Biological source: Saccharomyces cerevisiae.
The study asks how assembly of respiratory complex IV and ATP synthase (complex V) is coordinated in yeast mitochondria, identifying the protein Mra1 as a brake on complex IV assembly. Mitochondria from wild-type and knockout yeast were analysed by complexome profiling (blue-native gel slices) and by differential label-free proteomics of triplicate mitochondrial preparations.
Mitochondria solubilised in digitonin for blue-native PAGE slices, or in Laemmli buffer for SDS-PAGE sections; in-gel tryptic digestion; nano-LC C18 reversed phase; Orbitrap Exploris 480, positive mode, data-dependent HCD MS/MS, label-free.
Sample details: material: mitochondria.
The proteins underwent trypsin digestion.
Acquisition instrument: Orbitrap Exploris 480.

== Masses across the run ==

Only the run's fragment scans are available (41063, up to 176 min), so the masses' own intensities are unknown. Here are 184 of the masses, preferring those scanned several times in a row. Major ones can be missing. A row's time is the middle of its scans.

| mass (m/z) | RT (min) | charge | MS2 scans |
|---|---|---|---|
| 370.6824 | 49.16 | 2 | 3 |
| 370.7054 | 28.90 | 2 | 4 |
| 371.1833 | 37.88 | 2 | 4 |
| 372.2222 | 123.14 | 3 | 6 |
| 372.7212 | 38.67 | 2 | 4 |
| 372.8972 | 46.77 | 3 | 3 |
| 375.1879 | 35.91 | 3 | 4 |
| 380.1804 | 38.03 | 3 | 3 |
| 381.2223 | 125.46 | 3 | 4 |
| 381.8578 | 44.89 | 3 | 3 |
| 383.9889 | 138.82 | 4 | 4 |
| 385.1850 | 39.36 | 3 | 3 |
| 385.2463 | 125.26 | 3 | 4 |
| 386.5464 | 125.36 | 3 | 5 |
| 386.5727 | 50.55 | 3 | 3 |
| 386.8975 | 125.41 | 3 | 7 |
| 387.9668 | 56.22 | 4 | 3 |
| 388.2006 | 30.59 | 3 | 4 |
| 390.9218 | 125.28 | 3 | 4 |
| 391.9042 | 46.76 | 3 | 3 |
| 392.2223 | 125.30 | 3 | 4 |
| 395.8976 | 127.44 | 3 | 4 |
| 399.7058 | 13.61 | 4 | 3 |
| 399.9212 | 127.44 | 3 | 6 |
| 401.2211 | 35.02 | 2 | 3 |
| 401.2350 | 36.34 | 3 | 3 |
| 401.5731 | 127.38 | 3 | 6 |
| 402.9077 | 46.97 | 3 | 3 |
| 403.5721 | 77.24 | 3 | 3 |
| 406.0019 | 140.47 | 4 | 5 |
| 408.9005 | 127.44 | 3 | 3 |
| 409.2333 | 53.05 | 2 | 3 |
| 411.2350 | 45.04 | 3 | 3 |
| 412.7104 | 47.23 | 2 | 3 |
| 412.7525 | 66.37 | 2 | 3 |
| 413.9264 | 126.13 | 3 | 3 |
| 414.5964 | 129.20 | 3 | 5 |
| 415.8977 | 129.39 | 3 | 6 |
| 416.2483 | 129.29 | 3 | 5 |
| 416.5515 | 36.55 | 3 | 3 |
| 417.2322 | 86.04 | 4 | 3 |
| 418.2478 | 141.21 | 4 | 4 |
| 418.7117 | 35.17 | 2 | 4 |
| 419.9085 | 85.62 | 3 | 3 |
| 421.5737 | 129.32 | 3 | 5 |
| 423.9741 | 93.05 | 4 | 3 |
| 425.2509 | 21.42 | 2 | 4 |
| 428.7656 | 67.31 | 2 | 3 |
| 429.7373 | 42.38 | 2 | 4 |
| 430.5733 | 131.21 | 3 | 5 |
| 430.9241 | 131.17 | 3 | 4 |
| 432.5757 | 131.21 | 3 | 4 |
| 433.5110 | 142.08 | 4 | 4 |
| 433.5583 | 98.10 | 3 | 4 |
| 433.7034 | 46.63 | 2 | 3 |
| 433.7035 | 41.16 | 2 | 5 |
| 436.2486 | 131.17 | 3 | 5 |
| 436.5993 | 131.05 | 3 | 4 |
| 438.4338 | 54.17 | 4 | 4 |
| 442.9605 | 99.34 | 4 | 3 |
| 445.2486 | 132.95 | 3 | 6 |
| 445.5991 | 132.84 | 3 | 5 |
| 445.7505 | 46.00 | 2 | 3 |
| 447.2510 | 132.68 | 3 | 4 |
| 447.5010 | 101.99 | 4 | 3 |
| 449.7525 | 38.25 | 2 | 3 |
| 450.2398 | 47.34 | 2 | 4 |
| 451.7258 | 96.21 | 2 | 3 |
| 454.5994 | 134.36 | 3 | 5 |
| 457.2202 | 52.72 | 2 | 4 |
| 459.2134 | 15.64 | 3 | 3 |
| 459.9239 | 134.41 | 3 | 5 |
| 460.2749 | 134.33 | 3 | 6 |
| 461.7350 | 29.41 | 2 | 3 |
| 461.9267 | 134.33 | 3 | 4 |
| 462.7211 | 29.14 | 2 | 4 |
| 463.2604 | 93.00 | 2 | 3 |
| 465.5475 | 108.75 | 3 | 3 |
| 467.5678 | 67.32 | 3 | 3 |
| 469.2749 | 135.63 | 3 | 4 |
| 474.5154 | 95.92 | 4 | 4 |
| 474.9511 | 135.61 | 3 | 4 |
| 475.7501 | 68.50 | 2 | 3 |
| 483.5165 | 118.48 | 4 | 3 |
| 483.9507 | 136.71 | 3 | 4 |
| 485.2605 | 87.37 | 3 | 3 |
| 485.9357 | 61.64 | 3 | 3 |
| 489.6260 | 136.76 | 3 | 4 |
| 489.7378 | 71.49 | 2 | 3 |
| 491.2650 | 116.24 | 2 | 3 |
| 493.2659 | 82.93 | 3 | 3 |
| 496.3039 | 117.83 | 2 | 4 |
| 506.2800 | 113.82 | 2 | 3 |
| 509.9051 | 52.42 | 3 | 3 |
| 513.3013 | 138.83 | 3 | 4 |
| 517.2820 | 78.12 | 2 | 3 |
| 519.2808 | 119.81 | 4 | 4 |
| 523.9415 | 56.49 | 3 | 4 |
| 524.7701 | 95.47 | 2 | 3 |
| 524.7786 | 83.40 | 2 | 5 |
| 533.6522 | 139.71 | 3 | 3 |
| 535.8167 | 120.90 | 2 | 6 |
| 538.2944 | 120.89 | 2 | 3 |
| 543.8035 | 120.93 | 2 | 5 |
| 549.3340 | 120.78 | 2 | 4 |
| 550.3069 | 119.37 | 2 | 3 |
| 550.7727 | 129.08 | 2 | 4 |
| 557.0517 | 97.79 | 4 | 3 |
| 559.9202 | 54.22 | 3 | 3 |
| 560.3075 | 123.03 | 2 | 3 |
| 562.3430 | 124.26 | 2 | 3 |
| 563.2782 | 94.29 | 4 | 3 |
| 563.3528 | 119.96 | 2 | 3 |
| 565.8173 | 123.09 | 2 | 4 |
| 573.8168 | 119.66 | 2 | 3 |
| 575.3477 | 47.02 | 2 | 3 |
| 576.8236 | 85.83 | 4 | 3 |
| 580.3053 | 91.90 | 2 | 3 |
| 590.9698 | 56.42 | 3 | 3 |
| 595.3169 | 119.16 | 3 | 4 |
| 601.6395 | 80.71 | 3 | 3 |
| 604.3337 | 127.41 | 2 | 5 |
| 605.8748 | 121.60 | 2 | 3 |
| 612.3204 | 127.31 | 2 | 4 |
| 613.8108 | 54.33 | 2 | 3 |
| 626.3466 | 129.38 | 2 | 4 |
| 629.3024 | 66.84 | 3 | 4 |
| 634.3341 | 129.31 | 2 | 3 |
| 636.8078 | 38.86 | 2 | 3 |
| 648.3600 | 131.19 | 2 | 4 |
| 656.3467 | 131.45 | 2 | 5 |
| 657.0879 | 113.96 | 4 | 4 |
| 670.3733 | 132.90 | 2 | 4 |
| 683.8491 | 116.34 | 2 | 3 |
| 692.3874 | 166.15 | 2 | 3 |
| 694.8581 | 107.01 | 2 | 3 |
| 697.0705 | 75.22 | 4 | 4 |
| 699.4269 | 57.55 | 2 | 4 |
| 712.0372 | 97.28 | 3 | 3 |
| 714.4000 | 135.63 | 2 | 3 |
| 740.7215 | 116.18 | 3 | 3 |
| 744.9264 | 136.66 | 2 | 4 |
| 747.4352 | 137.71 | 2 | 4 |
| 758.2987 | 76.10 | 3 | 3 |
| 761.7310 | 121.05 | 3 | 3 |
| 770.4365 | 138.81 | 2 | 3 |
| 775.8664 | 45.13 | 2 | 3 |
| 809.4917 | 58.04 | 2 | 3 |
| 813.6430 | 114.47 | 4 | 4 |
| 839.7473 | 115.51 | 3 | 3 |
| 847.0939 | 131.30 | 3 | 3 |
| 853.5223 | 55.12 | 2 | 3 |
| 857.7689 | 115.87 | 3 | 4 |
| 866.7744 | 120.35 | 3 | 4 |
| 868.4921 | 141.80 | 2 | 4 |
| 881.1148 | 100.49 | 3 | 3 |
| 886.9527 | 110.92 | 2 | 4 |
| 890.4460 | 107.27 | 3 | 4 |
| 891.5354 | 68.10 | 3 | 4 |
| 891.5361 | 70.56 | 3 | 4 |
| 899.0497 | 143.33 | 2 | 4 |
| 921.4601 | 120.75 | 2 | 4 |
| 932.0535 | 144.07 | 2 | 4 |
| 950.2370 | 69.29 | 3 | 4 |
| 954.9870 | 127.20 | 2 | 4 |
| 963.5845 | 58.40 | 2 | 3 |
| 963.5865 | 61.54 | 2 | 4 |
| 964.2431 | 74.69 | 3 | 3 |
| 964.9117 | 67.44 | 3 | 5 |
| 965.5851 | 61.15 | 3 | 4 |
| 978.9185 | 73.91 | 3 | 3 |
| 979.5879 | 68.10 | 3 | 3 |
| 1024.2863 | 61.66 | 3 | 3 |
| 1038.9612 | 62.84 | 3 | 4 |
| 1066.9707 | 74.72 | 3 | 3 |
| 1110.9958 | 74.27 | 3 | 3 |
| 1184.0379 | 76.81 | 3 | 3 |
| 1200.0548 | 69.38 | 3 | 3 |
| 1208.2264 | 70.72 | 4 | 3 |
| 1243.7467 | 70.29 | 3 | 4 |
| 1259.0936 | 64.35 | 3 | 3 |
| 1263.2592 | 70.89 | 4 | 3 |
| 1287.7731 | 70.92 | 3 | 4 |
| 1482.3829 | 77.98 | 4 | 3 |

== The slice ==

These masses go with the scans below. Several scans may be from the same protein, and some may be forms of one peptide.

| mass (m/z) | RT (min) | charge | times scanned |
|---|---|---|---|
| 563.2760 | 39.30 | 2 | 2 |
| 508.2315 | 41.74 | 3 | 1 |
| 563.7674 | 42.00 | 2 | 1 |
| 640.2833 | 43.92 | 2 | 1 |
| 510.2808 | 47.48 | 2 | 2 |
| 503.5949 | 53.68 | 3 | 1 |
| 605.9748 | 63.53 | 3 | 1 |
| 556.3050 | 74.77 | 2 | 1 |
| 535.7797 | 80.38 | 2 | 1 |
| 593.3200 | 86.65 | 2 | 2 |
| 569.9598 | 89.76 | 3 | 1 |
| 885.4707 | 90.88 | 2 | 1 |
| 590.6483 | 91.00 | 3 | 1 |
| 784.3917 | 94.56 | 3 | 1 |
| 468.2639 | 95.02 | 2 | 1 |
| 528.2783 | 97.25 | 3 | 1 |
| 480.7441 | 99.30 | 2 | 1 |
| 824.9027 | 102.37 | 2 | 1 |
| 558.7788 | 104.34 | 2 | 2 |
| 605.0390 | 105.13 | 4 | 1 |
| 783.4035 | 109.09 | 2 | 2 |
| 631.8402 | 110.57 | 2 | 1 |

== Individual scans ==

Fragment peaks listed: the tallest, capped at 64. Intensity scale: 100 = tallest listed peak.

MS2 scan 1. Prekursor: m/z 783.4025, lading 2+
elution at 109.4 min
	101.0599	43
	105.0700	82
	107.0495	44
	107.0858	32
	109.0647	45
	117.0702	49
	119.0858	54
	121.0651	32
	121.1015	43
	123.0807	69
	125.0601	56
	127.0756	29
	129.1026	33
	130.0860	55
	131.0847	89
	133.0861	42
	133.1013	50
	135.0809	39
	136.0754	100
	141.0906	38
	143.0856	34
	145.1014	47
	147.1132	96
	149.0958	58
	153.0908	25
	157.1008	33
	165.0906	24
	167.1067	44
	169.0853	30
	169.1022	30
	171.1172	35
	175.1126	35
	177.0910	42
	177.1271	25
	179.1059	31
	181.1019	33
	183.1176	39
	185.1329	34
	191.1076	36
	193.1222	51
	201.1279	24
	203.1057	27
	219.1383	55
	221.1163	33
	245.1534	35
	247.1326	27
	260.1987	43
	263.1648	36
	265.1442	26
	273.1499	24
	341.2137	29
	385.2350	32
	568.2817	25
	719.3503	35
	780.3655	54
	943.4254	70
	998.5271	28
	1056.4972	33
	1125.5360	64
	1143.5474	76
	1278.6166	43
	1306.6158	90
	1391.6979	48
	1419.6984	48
Fragment annotation: [(147.1132, "y(1)"), (260.1987, "y(2)"), (998.5271, "y(8)"), (568.2817, "b(5)"), (780.3655, "b(7)"), (943.4254, "b(8)"), (1056.4972, "b(9)"), (1143.5474, "b(10)"), (1306.6158, "b(11)"), (1419.6984, "b(12)"), (129.1026, "y(1)-H2O"), (130.0860, "y(1)-NH3"), (1125.5360, "b(10)-H2O"), (1278.6166, "a(11)"), (1391.6979, "a(12)"), (136.0754, "immonium Y")]
Match: [Gln->pyro-Glu]-QSNVRPDYLSYLK - confident, 99%
Source protein: Mitochondrial COX1 translation regulator PET309 (PET309, P32522)

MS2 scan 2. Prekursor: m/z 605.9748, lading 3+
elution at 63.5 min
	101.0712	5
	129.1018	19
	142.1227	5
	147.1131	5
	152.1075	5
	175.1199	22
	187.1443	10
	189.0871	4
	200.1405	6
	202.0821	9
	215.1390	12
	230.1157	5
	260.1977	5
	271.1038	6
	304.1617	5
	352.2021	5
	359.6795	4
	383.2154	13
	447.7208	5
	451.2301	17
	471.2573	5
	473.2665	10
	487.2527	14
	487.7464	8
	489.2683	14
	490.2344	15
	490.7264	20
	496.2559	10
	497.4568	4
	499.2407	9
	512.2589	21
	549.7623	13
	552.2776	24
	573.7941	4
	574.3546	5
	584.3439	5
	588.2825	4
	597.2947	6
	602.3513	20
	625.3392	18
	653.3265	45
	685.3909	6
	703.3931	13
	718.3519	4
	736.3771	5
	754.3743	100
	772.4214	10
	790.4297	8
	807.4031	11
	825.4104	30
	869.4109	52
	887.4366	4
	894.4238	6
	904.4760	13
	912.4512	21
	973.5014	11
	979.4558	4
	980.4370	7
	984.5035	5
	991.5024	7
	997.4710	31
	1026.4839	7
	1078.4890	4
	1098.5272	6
Fragment annotation: [(175.1199, "y(1)"), (304.1617, "y(2)"), (451.2301, "y(3)"), (552.2776, "y(4)"), (653.3265, "y(5)"), (754.3743, "y(6)"), (825.4104, "y(7)"), (912.4512, "y(8)"), (1026.4839, "y(9)"), (200.1405, "b(2)"), (489.2683, "b(5)"), (602.3513, "b(6)"), (703.3931, "b(7)"), (352.2021, "b(7)^2+"), (790.4297, "b(8)"), (904.4760, "b(9)"), (991.5024, "b(10)"), (496.2559, "b(10)^2+"), (807.4031, "y(7)-H2O"), (894.4238, "y(8)-H2O"), (447.7208, "y(8)-H2O^2+"), (471.2573, "b(5)-H2O"), (584.3439, "b(6)-H2O"), (685.3909, "b(7)-H2O"), (772.4214, "b(8)-H2O"), (973.5014, "b(10)-H2O"), (487.2527, "b(10)-H2O^2+"), (487.7464, "b(10)-NH3^2+"), (574.3546, "a(6)"), (187.1443, "internal IT-CO"), (189.0871, "internal TS"), (202.0821, "internal SN"), (215.1390, "internal IT")]
Match: KATTSITSNSATTTFER - confident, 99%
Source protein: Mitochondrial COX1 translation regulator PET309 (PET309, P32522)

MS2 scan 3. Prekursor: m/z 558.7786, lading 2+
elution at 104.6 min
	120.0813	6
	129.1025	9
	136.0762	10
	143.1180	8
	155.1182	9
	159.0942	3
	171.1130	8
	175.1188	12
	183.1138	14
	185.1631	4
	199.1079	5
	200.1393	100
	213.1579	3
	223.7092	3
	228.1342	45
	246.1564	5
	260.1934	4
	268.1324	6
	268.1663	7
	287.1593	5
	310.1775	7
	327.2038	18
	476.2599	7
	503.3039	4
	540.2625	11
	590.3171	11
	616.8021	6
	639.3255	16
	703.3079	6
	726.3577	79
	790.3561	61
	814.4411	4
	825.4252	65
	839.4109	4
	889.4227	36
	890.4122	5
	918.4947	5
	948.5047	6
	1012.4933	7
Fragment annotation: [(175.1188, "y(1)"), (246.1564, "y(2)"), (540.2625, "y(4)"), (790.3561, "y(6)"), (889.4227, "y(7)"), (228.1342, "b(2)"), (327.2038, "b(3)"), (476.2599, "y(4)-CH4SO"), (639.3255, "y(5)-CH4SO"), (726.3577, "y(6)-CH4SO"), (825.4252, "y(7)-CH4SO"), (310.1775, "b(3)-NH3"), (200.1393, "a(2)"), (185.1631, "internal LV-CO"), (213.1579, "internal LV"), (120.0813, "immonium F"), (136.0762, "immonium Y")]
Match: NLVSYFM[Oxidation]AR - confident, 99%
Source protein: Mitochondrial COX1 translation regulator PET309 (PET309, P32522)

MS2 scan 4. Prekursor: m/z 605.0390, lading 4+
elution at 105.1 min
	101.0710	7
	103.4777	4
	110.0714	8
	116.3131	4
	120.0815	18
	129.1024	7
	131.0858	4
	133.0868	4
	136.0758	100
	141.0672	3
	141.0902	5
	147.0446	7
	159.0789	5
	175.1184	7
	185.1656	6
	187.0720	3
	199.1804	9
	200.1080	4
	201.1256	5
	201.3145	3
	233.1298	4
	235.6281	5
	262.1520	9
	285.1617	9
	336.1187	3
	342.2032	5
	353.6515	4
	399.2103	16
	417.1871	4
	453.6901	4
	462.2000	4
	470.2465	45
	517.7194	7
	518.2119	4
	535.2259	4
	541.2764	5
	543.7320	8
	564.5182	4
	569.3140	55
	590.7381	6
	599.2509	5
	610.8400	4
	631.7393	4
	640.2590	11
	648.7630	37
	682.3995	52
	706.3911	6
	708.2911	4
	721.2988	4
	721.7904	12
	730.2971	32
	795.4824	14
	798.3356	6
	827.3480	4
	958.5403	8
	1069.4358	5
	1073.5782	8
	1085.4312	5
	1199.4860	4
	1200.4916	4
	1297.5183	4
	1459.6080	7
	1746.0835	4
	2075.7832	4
Fragment annotation: [(175.1184, "y(1)"), (262.1520, "y(2)"), (399.2103, "y(3)"), (200.1080, "y(3)^2+"), (470.2465, "y(4)"), (235.6281, "y(4)^2+"), (569.3140, "y(5)"), (285.1617, "y(5)^2+"), (682.3995, "y(6)"), (795.4824, "y(7)"), (958.5403, "y(8)"), (1073.5782, "y(9)"), (827.3480, "b(7)"), (1069.4358, "b(9)"), (535.2259, "b(9)^2+"), (599.2509, "b(10)^2+"), (1459.6080, "b(12)"), (730.2971, "b(12)^2+"), (590.7381, "b(10)-NH3^2+"), (721.2988, "b(12)-H2O^2+"), (721.7904, "b(12)-NH3^2+"), (233.1298, "a(2)"), (187.0720, "internal DA"), (101.0710, "immonium Q"), (110.0714, "immonium H"), (120.0815, "immonium F"), (136.0758, "immonium Y")]
Match: YPDAQHDQNQFDYLLVAHSR - confident, 99%
Source protein: Mitochondrial COX1 translation regulator PET309 (PET309, P32522)

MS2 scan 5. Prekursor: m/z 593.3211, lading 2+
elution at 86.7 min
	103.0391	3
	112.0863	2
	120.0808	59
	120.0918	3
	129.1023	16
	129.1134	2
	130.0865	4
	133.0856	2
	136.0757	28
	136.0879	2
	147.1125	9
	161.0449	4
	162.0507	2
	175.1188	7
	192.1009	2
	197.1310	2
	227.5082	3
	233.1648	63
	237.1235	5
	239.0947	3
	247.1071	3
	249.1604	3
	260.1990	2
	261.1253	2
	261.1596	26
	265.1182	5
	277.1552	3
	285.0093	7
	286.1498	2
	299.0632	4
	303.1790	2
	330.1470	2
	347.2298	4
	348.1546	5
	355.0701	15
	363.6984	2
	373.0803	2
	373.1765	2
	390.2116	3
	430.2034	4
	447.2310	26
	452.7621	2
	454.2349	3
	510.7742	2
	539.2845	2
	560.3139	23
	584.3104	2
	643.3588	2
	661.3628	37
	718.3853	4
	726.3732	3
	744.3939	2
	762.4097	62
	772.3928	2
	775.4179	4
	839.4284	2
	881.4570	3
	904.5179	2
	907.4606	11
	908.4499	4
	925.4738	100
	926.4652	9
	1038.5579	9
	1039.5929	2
Fragment annotation: [(175.1188, "y(1)"), (303.1790, "y(2)"), (390.2116, "y(3)"), (447.2310, "y(4)"), (560.3139, "y(5)"), (661.3628, "y(6)"), (762.4097, "y(7)"), (925.4738, "y(8)"), (1038.5579, "y(9)"), (261.1596, "b(2)"), (286.1498, "y(2)-NH3"), (430.2034, "y(4)-NH3"), (643.3588, "y(6)-H2O"), (744.3939, "y(7)-H2O"), (907.4606, "y(8)-H2O"), (908.4499, "y(8)-NH3"), (454.2349, "y(8)-H2O^2+"), (510.7742, "y(9)-H2O^2+"), (233.1648, "a(2)"), (584.3104, "prec-H2O^2+"), (237.1235, "internal YT-CO"), (247.1071, "internal YT-H2O"), (249.1604, "internal LY-CO"), (265.1182, "internal YT"), (277.1552, "internal LY"), (112.0863, "immonium R-NH3"), (120.0808, "immonium F"), (129.1134, "immonium R"), (136.0757, "immonium Y")]
Match: FLYTTIGSQR - fairly confident, 90%
Source protein: Mitochondrial COX1 translation regulator PET309 (PET309, P32522)

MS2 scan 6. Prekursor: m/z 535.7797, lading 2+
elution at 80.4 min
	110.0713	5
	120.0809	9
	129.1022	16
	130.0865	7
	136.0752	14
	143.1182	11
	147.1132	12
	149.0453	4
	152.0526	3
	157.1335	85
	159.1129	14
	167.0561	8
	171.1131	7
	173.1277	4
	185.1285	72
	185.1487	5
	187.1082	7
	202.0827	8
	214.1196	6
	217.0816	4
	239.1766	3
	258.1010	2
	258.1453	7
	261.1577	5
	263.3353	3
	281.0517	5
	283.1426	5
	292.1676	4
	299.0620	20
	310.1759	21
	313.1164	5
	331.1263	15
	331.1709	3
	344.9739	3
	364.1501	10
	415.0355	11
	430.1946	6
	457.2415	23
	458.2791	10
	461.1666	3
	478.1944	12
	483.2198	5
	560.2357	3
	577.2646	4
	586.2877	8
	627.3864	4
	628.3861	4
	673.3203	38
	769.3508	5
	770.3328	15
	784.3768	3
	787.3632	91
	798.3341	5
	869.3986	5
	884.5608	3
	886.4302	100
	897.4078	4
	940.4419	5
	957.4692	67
Fragment annotation: [(147.1132, "y(1)"), (310.1759, "y(2)"), (457.2415, "y(3)"), (586.2877, "y(4)"), (673.3203, "y(5)"), (787.3632, "y(6)"), (886.4302, "y(7)"), (957.4692, "y(8)"), (185.1285, "b(2)"), (129.1022, "y(1)-H2O"), (130.0865, "y(1)-NH3"), (292.1676, "y(2)-H2O"), (769.3508, "y(6)-H2O"), (770.3328, "y(6)-NH3"), (869.3986, "y(7)-NH3"), (940.4419, "y(8)-NH3"), (157.1335, "a(2)"), (143.1182, "internal AV-CO"), (171.1131, "internal AV"), (202.0827, "internal NS"), (214.1196, "internal VN"), (217.0816, "internal SE"), (313.1164, "internal NSE-H2O"), (331.1263, "internal NSE"), (364.1501, "internal SEF"), (430.1946, "internal VNSE"), (478.1944, "internal NSEF"), (120.0809, "immonium F"), (136.0752, "immonium Y")]
Match: LAVNSEFYK - confident, 99%
Source protein: Mitochondrial COX1 translation regulator PET309 (PET309, P32522)

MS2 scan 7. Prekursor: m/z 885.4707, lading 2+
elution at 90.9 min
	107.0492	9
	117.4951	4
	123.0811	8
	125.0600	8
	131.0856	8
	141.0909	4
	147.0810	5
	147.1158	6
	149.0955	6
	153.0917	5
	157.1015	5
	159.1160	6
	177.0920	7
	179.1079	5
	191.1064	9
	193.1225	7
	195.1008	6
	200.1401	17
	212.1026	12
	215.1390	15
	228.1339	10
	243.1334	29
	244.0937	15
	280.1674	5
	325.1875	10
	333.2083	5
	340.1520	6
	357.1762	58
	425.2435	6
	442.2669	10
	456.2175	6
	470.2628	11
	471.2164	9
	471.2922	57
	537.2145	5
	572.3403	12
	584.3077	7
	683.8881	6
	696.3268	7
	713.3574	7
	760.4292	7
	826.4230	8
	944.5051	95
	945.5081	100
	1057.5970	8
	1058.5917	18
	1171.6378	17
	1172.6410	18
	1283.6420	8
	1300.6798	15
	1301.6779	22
Fragment annotation: [(471.2922, "y(4)"), (572.3403, "y(5)"), (760.4292, "y(7)"), (944.5051, "y(9)"), (1057.5970, "y(10)"), (1171.6378, "y(11)"), (1300.6798, "y(12)"), (243.1334, "b(2)"), (357.1762, "b(3)"), (470.2628, "b(4)"), (713.3574, "b(6)"), (826.4230, "b(7)"), (1283.6420, "y(12)-NH3"), (340.1520, "b(3)-NH3"), (696.3268, "b(6)-NH3"), (215.1390, "a(2)"), (442.2669, "a(4)"), (200.1401, "internal NI-CO"), (212.1026, "internal PN"), (228.1339, "internal NI"), (244.0937, "internal EN"), (325.1875, "internal NLP"), (945.5081, "y(9) M+1"), (1172.6410, "y(11) M+1"), (1301.6779, "y(12) M+1")]
Match: IENIENLPSSTTPNIK - confident, 99%
Source protein: Mitochondrial COX1 translation regulator PET309 (PET309, P32522)

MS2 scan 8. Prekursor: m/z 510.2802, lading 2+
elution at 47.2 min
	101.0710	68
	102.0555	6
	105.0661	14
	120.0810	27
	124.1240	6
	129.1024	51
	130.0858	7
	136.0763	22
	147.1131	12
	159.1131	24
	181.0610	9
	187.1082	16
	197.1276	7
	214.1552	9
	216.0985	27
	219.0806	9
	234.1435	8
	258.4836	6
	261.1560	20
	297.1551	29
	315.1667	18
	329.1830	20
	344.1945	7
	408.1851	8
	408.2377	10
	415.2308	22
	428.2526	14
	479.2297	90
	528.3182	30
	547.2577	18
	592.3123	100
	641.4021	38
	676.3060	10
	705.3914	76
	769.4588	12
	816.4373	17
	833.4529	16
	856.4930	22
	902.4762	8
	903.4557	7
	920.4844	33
Fragment annotation: [(147.1131, "y(1)"), (261.1560, "y(2)"), (479.2297, "y(4)"), (592.3123, "y(5)"), (705.3914, "y(6)"), (833.4529, "y(7)"), (920.4844, "y(8)"), (187.1082, "b(2)"), (315.1667, "b(3)"), (428.2526, "b(4)"), (129.1024, "y(1)-H2O"), (130.0858, "y(1)-NH3"), (344.1945, "y(3)-CH4SO"), (415.2308, "y(4)-CH4SO"), (528.3182, "y(5)-CH4SO"), (641.4021, "y(6)-CH4SO"), (769.4588, "y(7)-CH4SO"), (816.4373, "y(7)-NH3"), (856.4930, "y(8)-CH4SO"), (902.4762, "y(8)-H2O"), (903.4557, "y(8)-NH3"), (297.1551, "b(3)-H2O"), (159.1131, "a(2)"), (216.0985, "internal SQ"), (219.0806, "internal AM[Oxidation]"), (329.1830, "internal SQL"), (101.0710, "immonium Q")]
Match: VSQLIAM[Oxidation]NK - confident, 99%
Source protein: Mitochondrial COX1 translation regulator PET309 (PET309, P32522)

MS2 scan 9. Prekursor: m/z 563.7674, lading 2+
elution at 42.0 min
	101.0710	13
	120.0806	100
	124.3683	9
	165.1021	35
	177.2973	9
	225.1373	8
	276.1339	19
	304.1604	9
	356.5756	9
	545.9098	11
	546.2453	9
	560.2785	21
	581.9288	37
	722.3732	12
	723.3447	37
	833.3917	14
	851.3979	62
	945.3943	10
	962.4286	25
Fragment annotation: [(304.1604, "y(2)"), (560.2785, "y(4)"), (723.3447, "y(5)"), (851.3979, "y(6)"), (276.1339, "b(2)"), (962.4286, "y(7)-NH3"), (101.0710, "immonium Q"), (120.0806, "immonium F")]
Match: FQQYQQQ[Deamidated]R - leaning, 75% or FQQYQ[Deamidated]QQR - doubtful, 10% or FQQYQQ[Deamidated]QR - doubtful, 10%
Source protein: Rhomboid protein 1, mitochondrial (PCP1, P53259)

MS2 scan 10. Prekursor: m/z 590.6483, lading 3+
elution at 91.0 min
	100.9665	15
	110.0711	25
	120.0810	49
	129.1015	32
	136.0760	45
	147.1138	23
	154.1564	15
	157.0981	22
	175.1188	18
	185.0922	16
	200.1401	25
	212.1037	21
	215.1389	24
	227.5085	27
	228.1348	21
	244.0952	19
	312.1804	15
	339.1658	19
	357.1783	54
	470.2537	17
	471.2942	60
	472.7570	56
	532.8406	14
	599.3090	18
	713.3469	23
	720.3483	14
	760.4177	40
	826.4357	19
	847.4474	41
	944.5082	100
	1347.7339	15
The same neutral mass as scan 7, in a different charge state and at about the same time. The peaks in common include that scan's b(3), b(4), b(6), b(7), y(4), y(7) and y(9).
Fragment annotation: [(147.1138, "y(1)"), (471.2942, "y(4)"), (760.4177, "y(7)"), (847.4474, "y(8)"), (944.5082, "y(9)"), (472.7570, "y(9)^2+"), (357.1783, "b(3)"), (470.2537, "b(4)"), (599.3090, "b(5)"), (713.3469, "b(6)"), (826.4357, "b(7)"), (129.1015, "y(1)-H2O"), (339.1658, "b(3)-H2O"), (215.1389, "a(2)"), (157.0981, "internal PS-CO"), (185.0922, "internal PS"), (200.1401, "internal NI-CO"), (212.1037, "internal PN"), (228.1348, "internal NI"), (244.0952, "internal EN")]
Match: IENIENLPSSTTPNIK - confident, 98%
Source protein: Mitochondrial COX1 translation regulator PET309 (PET309, P32522)

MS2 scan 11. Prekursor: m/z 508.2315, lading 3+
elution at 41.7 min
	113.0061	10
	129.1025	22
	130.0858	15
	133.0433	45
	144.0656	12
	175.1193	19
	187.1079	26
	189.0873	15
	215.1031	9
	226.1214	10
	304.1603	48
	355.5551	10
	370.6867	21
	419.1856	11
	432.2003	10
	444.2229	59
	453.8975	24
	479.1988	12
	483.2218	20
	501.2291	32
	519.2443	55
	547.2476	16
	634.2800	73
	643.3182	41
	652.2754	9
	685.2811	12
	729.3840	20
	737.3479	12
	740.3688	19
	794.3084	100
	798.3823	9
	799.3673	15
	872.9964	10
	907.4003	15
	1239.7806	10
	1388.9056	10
Fragment annotation: [(175.1193, "y(1)"), (304.1603, "y(2)"), (419.1856, "y(3)"), (547.2476, "y(4)"), (634.2800, "y(5)"), (794.3084, "y(6)"), (907.4003, "y(7)"), (432.2003, "b(4)"), (519.2443, "b(5)"), (729.3840, "b(7)"), (226.1214, "b(2)-H2O"), (501.2291, "b(5)-H2O"), (189.0873, "internal ST"), (133.0433, "immonium C(cam)")]
Match: DKSTSPLC[Carbamidomethyl]SQDER - confident, 99%
Source protein: Mitochondrial COX1 translation regulator PET309 (PET309, P32522)

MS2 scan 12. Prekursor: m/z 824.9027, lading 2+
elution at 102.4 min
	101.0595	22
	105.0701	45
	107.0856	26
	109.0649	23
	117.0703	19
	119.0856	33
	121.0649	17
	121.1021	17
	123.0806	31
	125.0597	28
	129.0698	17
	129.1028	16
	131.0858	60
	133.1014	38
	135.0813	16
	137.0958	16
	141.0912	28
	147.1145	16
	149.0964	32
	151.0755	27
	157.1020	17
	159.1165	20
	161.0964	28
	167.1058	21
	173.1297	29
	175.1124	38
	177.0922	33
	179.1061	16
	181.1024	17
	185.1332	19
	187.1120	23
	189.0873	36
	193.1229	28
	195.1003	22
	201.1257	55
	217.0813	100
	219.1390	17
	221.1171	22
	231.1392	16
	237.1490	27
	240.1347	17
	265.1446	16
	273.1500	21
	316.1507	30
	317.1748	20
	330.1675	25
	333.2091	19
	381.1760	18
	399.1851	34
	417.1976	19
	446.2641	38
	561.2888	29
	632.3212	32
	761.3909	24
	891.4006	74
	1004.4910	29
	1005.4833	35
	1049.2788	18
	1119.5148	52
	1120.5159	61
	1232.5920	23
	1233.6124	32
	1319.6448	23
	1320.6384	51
Fragment annotation: [(147.1145, "y(1)"), (446.2641, "y(4)"), (561.2888, "y(5)"), (632.3212, "y(6)"), (891.4006, "y(9)"), (1004.4910, "y(10)"), (1119.5148, "y(11)"), (1232.5920, "y(12)"), (1319.6448, "y(13)"), (217.0813, "b(2)"), (330.1675, "b(3)"), (417.1976, "b(4)"), (129.1028, "y(1)-H2O"), (399.1851, "b(4)-H2O"), (189.0873, "a(2)"), (316.1507, "internal SLD"), (1120.5159, "y(11) M+1")]
Match: SEISLDLGSDAN[Deamidated]GLEK - confident, 99%
Source protein: Small ribosomal subunit protein uS10m (RSM10, Q03201)

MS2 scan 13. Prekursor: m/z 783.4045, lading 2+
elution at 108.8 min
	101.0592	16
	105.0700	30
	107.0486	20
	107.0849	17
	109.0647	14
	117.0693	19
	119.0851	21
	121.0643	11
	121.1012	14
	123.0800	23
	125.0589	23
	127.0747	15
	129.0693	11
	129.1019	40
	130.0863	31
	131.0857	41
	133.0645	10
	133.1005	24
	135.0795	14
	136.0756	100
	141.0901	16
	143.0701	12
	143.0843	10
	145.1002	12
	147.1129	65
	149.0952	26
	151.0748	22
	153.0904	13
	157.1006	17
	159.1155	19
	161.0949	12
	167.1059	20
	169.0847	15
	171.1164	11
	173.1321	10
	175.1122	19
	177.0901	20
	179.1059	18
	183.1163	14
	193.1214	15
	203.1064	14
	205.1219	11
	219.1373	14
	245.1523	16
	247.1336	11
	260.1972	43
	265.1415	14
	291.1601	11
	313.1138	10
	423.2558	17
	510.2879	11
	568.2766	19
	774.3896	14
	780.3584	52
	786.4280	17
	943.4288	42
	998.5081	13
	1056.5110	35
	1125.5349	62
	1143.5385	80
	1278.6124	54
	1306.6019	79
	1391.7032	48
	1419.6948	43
Same precursor as scan 1. Recurring here: scan 1's b(8), b(9), b(10), b(11), b(12), y(1), y(2) and y(8).
Fragment annotation: [(147.1129, "y(1)"), (260.1972, "y(2)"), (423.2558, "y(3)"), (510.2879, "y(4)"), (786.4280, "y(6)"), (998.5081, "y(8)"), (313.1138, "b(3)"), (568.2766, "b(5)"), (780.3584, "b(7)"), (943.4288, "b(8)"), (1056.5110, "b(9)"), (1143.5385, "b(10)"), (1306.6019, "b(11)"), (1419.6948, "b(12)"), (129.1019, "y(1)-H2O"), (130.0863, "y(1)-NH3"), (1125.5349, "b(10)-H2O"), (1278.6124, "a(11)"), (774.3896, "prec-H2O^2+"), (136.0756, "immonium Y")]
Match: [Gln->pyro-Glu]-QSNVRPDYLSYLK - confident, 99%
Source protein: Mitochondrial COX1 translation regulator PET309 (PET309, P32522)

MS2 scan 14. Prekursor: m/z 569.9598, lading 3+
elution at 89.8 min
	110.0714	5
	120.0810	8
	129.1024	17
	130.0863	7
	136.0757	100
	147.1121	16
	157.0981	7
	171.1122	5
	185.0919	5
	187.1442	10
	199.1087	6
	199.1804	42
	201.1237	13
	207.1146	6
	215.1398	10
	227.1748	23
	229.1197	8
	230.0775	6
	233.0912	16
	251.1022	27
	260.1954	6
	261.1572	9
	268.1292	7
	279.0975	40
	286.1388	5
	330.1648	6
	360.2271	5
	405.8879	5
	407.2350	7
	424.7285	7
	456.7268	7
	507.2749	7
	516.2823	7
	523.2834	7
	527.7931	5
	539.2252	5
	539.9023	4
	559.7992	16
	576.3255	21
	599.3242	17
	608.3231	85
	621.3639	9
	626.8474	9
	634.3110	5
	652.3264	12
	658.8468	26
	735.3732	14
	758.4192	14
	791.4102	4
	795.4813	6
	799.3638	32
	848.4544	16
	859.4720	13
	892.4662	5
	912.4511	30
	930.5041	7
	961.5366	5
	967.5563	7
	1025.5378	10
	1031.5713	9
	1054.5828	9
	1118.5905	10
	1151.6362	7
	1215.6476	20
Fragment annotation: [(147.1121, "y(1)"), (260.1954, "y(2)"), (407.2350, "y(3)"), (621.3639, "y(5)"), (758.4192, "y(6)"), (859.4720, "y(7)"), (930.5041, "y(8)"), (1031.5713, "y(9)"), (516.2823, "y(9)^2+"), (1118.5905, "y(10)"), (559.7992, "y(10)^2+"), (1215.6476, "y(11)"), (608.3231, "y(11)^2+"), (658.8468, "y(12)^2+"), (279.0975, "b(2)"), (129.1024, "y(1)-H2O"), (130.0863, "y(1)-NH3"), (967.5563, "y(9)-CH4SO"), (507.2749, "y(9)-H2O^2+"), (1054.5828, "y(10)-CH4SO"), (1151.6362, "y(11)-CH4SO"), (576.3255, "y(11)-CH4SO^2+"), (599.3242, "y(11)-H2O^2+"), (626.8474, "y(12)-CH4SO^2+"), (251.1022, "a(2)"), (157.0981, "internal PS-CO"), (171.1122, "internal TP-CO"), (185.0919, "internal PS"), (187.1442, "internal IT-CO"), (199.1087, "internal TP"), (201.1237, "internal DI-CO"), (215.1398, "internal IT"), (229.1197, "internal DI"), (268.1292, "internal TPS-H2O"), (286.1388, "internal TPS"), (330.1648, "internal DIT"), (110.0714, "immonium H"), (136.0757, "immonium Y")]
Match: YDITPSTATHTIM[Oxidation]LK - confident, 99%
Source protein: Mitochondrial COX1 translation regulator PET309 (PET309, P32522)

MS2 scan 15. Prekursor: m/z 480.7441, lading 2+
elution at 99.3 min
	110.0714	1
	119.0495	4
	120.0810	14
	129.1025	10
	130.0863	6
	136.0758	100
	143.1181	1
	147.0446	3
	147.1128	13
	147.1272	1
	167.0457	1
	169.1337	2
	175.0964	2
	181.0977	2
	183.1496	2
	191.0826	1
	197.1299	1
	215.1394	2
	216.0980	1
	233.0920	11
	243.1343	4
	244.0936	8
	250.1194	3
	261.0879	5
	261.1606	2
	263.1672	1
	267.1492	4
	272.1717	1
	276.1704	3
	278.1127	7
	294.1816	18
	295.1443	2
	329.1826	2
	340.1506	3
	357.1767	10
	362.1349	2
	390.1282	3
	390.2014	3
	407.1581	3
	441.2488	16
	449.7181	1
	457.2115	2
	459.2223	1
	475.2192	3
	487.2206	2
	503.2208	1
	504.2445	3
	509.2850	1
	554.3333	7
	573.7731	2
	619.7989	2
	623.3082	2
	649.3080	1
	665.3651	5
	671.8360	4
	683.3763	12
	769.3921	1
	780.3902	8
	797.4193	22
Fragment annotation: [(147.1128, "y(1)"), (294.1816, "y(2)"), (441.2488, "y(3)"), (554.3333, "y(4)"), (683.3763, "y(5)"), (797.4193, "y(6)"), (278.1127, "b(2)"), (407.1581, "b(3)"), (129.1025, "y(1)-H2O"), (130.0863, "y(1)-NH3"), (276.1704, "y(2)-H2O"), (665.3651, "y(5)-H2O"), (780.3902, "y(6)-NH3"), (261.0879, "b(2)-NH3"), (390.1282, "b(3)-NH3"), (250.1194, "a(2)"), (215.1394, "internal EL-CO"), (216.0980, "internal NE-CO"), (243.1343, "internal EL"), (244.0936, "internal NE"), (261.1606, "internal LF"), (267.1492, "internal FF-CO"), (295.1443, "internal FF"), (357.1767, "internal NEL"), (390.2014, "internal ELF"), (504.2445, "internal NELF"), (120.0810, "immonium F"), (136.0758, "immonium Y")]
Match: YNELFFK - confident, 99%
Source protein: Mitochondrial COX1 translation regulator PET309 (PET309, P32522)

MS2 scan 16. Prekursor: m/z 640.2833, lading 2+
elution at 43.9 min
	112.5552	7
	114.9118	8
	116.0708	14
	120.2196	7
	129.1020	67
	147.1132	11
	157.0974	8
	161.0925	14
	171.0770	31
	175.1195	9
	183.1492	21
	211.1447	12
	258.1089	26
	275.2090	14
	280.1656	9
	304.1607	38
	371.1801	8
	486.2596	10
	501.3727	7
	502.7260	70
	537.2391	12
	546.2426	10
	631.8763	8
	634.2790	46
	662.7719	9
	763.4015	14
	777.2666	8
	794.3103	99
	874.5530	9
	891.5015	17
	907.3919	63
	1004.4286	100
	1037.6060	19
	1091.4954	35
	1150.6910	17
Relative to scan 11, the neutral mass is about 243.12 Da lighter. Shared peaks include scan 11's y(1), y(2), y(5), y(6) and y(7). Moved by the same mass: that scan's b(7) to 486.2596 (b(5) here).
Fragment annotation: [(175.1195, "y(1)"), (304.1607, "y(2)"), (634.2790, "y(5)"), (794.3103, "y(6)"), (907.3919, "y(7)"), (502.7260, "y(8)^2+"), (546.2426, "y(9)^2+"), (486.2596, "b(5)"), (537.2391, "y(9)-H2O^2+"), (171.0770, "b(2)-H2O"), (258.1089, "b(3)-H2O"), (161.0925, "a(2)"), (183.1492, "internal PL-CO"), (211.1447, "internal PL")]
Match: STSPLC[Carbamidomethyl]SQDER - confident, 99%
Source protein: Mitochondrial COX1 translation regulator PET309 (PET309, P32522)

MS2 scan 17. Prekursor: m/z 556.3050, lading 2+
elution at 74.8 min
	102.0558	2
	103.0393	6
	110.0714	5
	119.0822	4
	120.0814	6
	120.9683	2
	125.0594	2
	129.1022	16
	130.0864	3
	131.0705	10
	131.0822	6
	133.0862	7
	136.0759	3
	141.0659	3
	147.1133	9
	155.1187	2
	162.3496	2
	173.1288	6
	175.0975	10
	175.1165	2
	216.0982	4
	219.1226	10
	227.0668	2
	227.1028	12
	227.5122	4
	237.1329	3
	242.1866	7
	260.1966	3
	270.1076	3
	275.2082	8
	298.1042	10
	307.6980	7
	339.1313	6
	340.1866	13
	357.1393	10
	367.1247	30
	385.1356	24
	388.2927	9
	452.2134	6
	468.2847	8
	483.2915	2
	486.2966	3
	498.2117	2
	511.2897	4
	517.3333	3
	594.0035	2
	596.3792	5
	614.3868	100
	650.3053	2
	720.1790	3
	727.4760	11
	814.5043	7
Fragment annotation: [(147.1133, "y(1)"), (275.2082, "y(2)"), (388.2927, "y(3)"), (517.3333, "y(4)"), (614.3868, "y(5)"), (307.6980, "y(5)^2+"), (727.4760, "y(6)"), (814.5043, "y(7)"), (227.0668, "b(2)"), (298.1042, "b(3)"), (385.1356, "b(4)"), (129.1022, "y(1)-H2O"), (130.0864, "y(1)-NH3"), (596.3792, "y(5)-H2O"), (367.1247, "b(4)-H2O"), (270.1076, "a(3)"), (357.1393, "a(4)"), (227.1028, "internal PE"), (242.1866, "internal LK"), (340.1866, "internal LPE"), (468.2847, "internal PELK"), (102.0558, "immonium E")]
Match: [Gln->pyro-Glu]-QDASLPELKK - confident, 99%
Source protein: Mitochondrial COX1 translation regulator PET309 (PET309, P32522)

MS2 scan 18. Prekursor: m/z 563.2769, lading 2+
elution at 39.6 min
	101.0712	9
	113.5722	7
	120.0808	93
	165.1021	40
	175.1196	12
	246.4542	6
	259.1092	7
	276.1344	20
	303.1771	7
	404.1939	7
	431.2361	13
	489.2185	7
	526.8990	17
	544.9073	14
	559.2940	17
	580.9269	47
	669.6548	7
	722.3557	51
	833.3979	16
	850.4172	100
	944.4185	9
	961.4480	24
Fragment annotation: [(175.1196, "y(1)"), (303.1771, "y(2)"), (431.2361, "y(3)"), (559.2940, "y(4)"), (722.3557, "y(5)"), (850.4172, "y(6)"), (276.1344, "b(2)"), (404.1939, "b(3)"), (833.3979, "y(6)-NH3"), (961.4480, "y(7)-NH3"), (259.1092, "b(2)-NH3"), (101.0712, "immonium Q"), (120.0808, "immonium F")]
Match: FQQYQQQR - confident, 99%
Source protein: Rhomboid protein 1, mitochondrial (PCP1, P53259)

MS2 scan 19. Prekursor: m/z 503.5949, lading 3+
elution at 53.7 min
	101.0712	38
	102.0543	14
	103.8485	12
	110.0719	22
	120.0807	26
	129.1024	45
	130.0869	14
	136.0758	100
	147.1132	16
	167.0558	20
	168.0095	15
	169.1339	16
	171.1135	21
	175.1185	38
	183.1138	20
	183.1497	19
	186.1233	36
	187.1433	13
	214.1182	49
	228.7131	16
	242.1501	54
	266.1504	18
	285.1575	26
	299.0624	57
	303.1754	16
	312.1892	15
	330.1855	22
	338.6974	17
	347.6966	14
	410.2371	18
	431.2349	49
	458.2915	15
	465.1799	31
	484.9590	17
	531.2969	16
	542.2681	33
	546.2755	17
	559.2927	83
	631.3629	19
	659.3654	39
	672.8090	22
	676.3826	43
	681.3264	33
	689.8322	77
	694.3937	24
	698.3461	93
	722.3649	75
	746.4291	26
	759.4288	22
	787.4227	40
Compared with scan 18, the neutral mass is about 383.22 Da heavier. Recurring here: that scan's y(1), y(2), y(3), y(4) and y(5). Shifted by that mass: that scan's b(2) to 659.3654 (b(5) here), b(3) to 787.4227 (b(6) here).
Fragment annotation: [(175.1185, "y(1)"), (303.1754, "y(2)"), (431.2349, "y(3)"), (559.2927, "y(4)"), (722.3649, "y(5)"), (698.3461, "y(10)^2+"), (531.2969, "b(4)"), (266.1504, "b(4)^2+"), (659.3654, "b(5)"), (330.1855, "b(5)^2+"), (787.4227, "b(6)"), (542.2681, "y(4)-NH3"), (689.8322, "y(10)-NH3^2+"), (631.3629, "a(5)"), (759.4288, "a(6)"), (546.2755, "internal NRFQ"), (101.0712, "immonium Q"), (120.0807, "immonium F"), (136.0758, "immonium Y")]
Match: LNRFQQYQQQR - confident, 99%
Source protein: Rhomboid protein 1, mitochondrial (PCP1, P53259)

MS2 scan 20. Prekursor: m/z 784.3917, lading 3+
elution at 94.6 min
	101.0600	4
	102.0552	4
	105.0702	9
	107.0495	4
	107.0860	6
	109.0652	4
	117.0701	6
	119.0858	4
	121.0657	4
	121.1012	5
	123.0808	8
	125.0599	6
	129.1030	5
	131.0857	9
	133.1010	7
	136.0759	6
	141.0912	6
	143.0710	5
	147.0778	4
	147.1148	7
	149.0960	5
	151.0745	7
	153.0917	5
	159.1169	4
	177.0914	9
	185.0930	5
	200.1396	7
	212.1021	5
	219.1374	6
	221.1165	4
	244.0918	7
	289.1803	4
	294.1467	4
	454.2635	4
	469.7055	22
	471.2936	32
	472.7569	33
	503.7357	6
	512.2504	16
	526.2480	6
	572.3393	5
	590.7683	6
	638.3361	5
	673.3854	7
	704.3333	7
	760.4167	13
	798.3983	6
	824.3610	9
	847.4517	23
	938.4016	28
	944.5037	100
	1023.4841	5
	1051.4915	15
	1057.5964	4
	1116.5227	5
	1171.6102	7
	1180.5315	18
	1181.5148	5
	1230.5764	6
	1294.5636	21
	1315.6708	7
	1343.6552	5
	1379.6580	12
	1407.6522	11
Compared with scan 7, the neutral mass is about 581.23 Da heavier. Shared peaks include scan 7's y(4), y(5), y(7), y(9) and y(10). Shifted by that mass: that scan's b(2) to 824.3610 (b(6) here), b(3) to 938.4016 (b(7) here), b(4) to 1051.4915 (b(8) here), b(6) to 1294.5636 (b(10) here), b(7) to 1407.6522 (b(11) here).
Fragment annotation: [(147.1148, "y(1)"), (471.2936, "y(4)"), (572.3393, "y(5)"), (673.3854, "y(6)"), (760.4167, "y(7)"), (847.4517, "y(8)"), (944.5037, "y(9)"), (472.7569, "y(9)^2+"), (1057.5964, "y(10)"), (824.3610, "b(6)"), (938.4016, "b(7)"), (469.7055, "b(7)^2+"), (1051.4915, "b(8)"), (526.2480, "b(8)^2+"), (1180.5315, "b(9)"), (590.7683, "b(9)^2+"), (1294.5636, "b(10)"), (1407.6522, "b(11)"), (704.3333, "b(11)^2+"), (129.1030, "y(1)-H2O"), (454.2635, "y(4)-NH3"), (1230.5764, "b(10)-CH4SO"), (1343.6552, "b(11)-CH4SO"), (1379.6580, "a(11)"), (185.0930, "internal PS"), (212.1021, "internal PN"), (244.0918, "internal EN"), (102.0552, "immonium E"), (136.0759, "immonium Y")]
Match: YM[Oxidation]DRIENIENLPSSTTPNIK - confident, 99%
Source protein: Mitochondrial COX1 translation regulator PET309 (PET309, P32522)

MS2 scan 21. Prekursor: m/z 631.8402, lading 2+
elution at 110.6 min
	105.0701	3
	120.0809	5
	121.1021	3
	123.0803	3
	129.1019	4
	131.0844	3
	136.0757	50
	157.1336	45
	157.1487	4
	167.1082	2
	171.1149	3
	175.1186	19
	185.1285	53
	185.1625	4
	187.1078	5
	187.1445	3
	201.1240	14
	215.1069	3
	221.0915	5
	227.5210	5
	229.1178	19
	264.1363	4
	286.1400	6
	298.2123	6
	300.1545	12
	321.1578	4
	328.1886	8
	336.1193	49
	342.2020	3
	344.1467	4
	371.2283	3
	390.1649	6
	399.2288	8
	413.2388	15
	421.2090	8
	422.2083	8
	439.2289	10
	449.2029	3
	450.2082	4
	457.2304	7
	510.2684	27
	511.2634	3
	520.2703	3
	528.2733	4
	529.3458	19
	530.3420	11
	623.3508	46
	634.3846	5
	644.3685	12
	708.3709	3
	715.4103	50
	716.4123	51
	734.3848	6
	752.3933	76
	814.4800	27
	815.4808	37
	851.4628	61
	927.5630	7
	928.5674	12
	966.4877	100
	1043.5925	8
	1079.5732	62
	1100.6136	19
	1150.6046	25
Fragment annotation: [(175.1186, "y(1)"), (529.3458, "y(4)"), (644.3685, "y(5)"), (715.4103, "y(6)"), (814.4800, "y(7)"), (927.5630, "y(8)"), (221.0915, "b(2)"), (336.1193, "b(3)"), (449.2029, "b(4)"), (421.2090, "a(4)"), (286.1400, "internal GDL"), (300.1545, "internal ADI"), (328.1886, "internal DLV"), (136.0757, "immonium Y")]
Match: YGDLVADIQLR - confident, 99%
Source protein: Small ribosomal subunit protein uS10m (RSM10, Q03201)
Probable second peptide in the scan: LALDVEIATYR, 2+, precursor 632.35. Ions: b(2) 185.1285, b(3) 298.2123, b(4) 413.2388, y(3) 439.2289, y(4) 510.2684, y(5) 623.3508, y(6) 752.3933, y(7) 851.4628, y(8) 966.4877, y(9) 1079.5732, y(10) 1150.6046

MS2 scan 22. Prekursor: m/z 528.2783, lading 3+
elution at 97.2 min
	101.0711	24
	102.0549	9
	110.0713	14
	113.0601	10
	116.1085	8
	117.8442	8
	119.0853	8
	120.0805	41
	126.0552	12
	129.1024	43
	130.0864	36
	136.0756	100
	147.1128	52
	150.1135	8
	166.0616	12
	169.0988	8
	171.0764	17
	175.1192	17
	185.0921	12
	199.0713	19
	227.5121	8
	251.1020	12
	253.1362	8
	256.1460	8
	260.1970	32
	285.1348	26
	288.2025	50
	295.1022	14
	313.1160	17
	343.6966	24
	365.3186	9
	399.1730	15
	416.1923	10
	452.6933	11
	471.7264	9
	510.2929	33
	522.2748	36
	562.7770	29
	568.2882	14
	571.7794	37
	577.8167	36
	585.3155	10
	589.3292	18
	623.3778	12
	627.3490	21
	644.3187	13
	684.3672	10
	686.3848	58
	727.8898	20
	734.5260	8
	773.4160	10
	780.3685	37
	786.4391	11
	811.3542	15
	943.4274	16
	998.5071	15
Compared with scan 13, the neutral mass is about 17.02 Da heavier. Shared peaks include that scan's y(1), y(2), y(4) and y(6).
Fragment annotation: [(147.1128, "y(1)"), (260.1970, "y(2)"), (510.2929, "y(4)"), (623.3778, "y(5)"), (786.4391, "y(6)"), (577.8167, "y(9)^2+"), (627.3490, "y(10)^2+"), (684.3672, "y(11)^2+"), (727.8898, "y(12)^2+"), (585.3155, "b(5)"), (129.1024, "y(1)-H2O"), (130.0864, "y(1)-NH3"), (199.0713, "b(2)-NH3"), (313.1160, "b(3)-NH3"), (568.2882, "b(5)-NH3"), (780.3685, "b(7)-NH3"), (943.4274, "b(8)-NH3"), (471.7264, "b(8)-H2O^2+"), (571.7794, "b(10)-H2O^2+"), (101.0711, "a(1)"), (522.2748, "prec-H2O^3+"), (251.1020, "internal SY"), (136.0756, "immonium Y")]
Match: QSNVRPDYLSYLK - confident, 99%
Source protein: Mitochondrial COX1 translation regulator PET309 (PET309, P32522)
Probable second peptide in the scan: FHPWDQSPSVDLR, 3+, precursor 528.59. Ions: y(1) 175.1192, b(2) 285.1348, y(2) 288.2025, y(5) 589.3292, y(6) 686.3848, y(7) 773.4160, b(6) 811.3542

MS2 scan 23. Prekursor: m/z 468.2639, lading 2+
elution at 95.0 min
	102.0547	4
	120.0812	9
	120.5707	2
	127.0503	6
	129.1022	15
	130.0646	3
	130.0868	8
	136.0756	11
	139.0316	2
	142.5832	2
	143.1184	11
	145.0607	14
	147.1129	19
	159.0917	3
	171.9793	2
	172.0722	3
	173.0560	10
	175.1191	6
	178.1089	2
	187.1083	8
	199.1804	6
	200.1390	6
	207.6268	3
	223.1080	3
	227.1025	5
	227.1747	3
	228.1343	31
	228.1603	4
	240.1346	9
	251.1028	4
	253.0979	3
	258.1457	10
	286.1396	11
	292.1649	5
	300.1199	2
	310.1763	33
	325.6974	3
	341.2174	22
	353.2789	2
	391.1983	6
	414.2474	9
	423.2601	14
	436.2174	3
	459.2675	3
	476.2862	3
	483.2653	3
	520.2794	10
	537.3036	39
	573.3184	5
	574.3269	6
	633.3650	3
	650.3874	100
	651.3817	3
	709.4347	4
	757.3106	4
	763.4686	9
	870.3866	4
Fragment annotation: [(147.1129, "y(1)"), (310.1763, "y(2)"), (423.2601, "y(3)"), (537.3036, "y(4)"), (650.3874, "y(5)"), (325.6974, "y(5)^2+"), (763.4686, "y(6)"), (173.0560, "b(2)"), (286.1396, "b(3)"), (129.1022, "y(1)-H2O"), (130.0868, "y(1)-NH3"), (292.1649, "y(2)-H2O"), (520.2794, "y(4)-NH3"), (633.3650, "y(5)-NH3"), (145.0607, "a(2)"), (258.1457, "a(3)"), (199.1804, "internal II-CO"), (200.1390, "internal IN-CO"), (227.1747, "internal II"), (228.1343, "internal IN"), (341.2174, "internal IIN"), (391.1983, "internal NLY"), (136.0756, "immonium Y")]
Match: DGIINLYK - confident, 99%
Source protein: Mitochondrial COX1 translation regulator PET309 (PET309, P32522)

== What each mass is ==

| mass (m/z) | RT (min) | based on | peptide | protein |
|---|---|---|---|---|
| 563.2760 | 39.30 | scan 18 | FQQYQQQR | PCP1 |
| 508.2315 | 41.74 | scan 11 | DKSTSPLC[Carbamidomethyl]SQDER | PET309 |
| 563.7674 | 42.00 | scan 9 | FQQYQQQ[Deamidated]R (site uncertain) | PCP1 |
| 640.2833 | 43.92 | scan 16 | STSPLC[Carbamidomethyl]SQDER | PET309 |
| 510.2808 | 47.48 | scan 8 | VSQLIAM[Oxidation]NK | PET309 |
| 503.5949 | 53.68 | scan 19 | LNRFQQYQQQR | PCP1 |
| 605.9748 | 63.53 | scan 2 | KATTSITSNSATTTFER | PET309 |
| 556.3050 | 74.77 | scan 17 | [Gln->pyro-Glu]-QDASLPELKK | PET309 |
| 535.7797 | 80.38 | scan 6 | LAVNSEFYK | PET309 |
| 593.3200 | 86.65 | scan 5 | FLYTTIGSQR | PET309 |
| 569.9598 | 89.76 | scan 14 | YDITPSTATHTIM[Oxidation]LK | PET309 |
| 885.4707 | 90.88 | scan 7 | IENIENLPSSTTPNIK | PET309 |
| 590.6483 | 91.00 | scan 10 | IENIENLPSSTTPNIK | PET309 |
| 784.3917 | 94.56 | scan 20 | YM[Oxidation]DRIENIENLPSSTTPNIK | PET309 |
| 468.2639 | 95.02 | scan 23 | DGIINLYK | PET309 |
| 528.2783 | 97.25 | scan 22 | QSNVRPDYLSYLK | PET309 |
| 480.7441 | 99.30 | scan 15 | YNELFFK | PET309 |
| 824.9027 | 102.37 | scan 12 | SEISLDLGSDAN[Deamidated]GLEK | RSM10 |
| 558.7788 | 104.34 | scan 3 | NLVSYFM[Oxidation]AR | PET309 |
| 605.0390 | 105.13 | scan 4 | YPDAQHDQNQFDYLLVAHSR | PET309 |
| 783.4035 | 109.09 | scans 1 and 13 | [Gln->pyro-Glu]-QSNVRPDYLSYLK | PET309 |
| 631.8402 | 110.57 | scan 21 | YGDLVADIQLR | RSM10 |

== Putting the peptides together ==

- Scans 1, 2, 3, 4, 5, 6, 7, 8, 10, 11, 13, 14, 15, 16, 17, 20, 22 and 23: 15 peptides of Mitochondrial COX1 translation regulator PET309 (PET309, P32522). These scans cover residues 33-54, 69-85, 108-117, 121-130, 219-231, 304-323, 410-424, 556-564, 614-621, 707-713, 750-769 and 782-790 of its 965 residues.
- Scans 9, 18 and 19: 2 peptides of Rhomboid protein 1, mitochondrial (PCP1, P53259). These scans cover residues 91-101 of its 346 residues.
- Scans 12 and 21: 2 peptides of Small ribosomal subunit protein uS10m (RSM10, Q03201). These scans cover residues 38-48 and 146-161 of its 203 residues.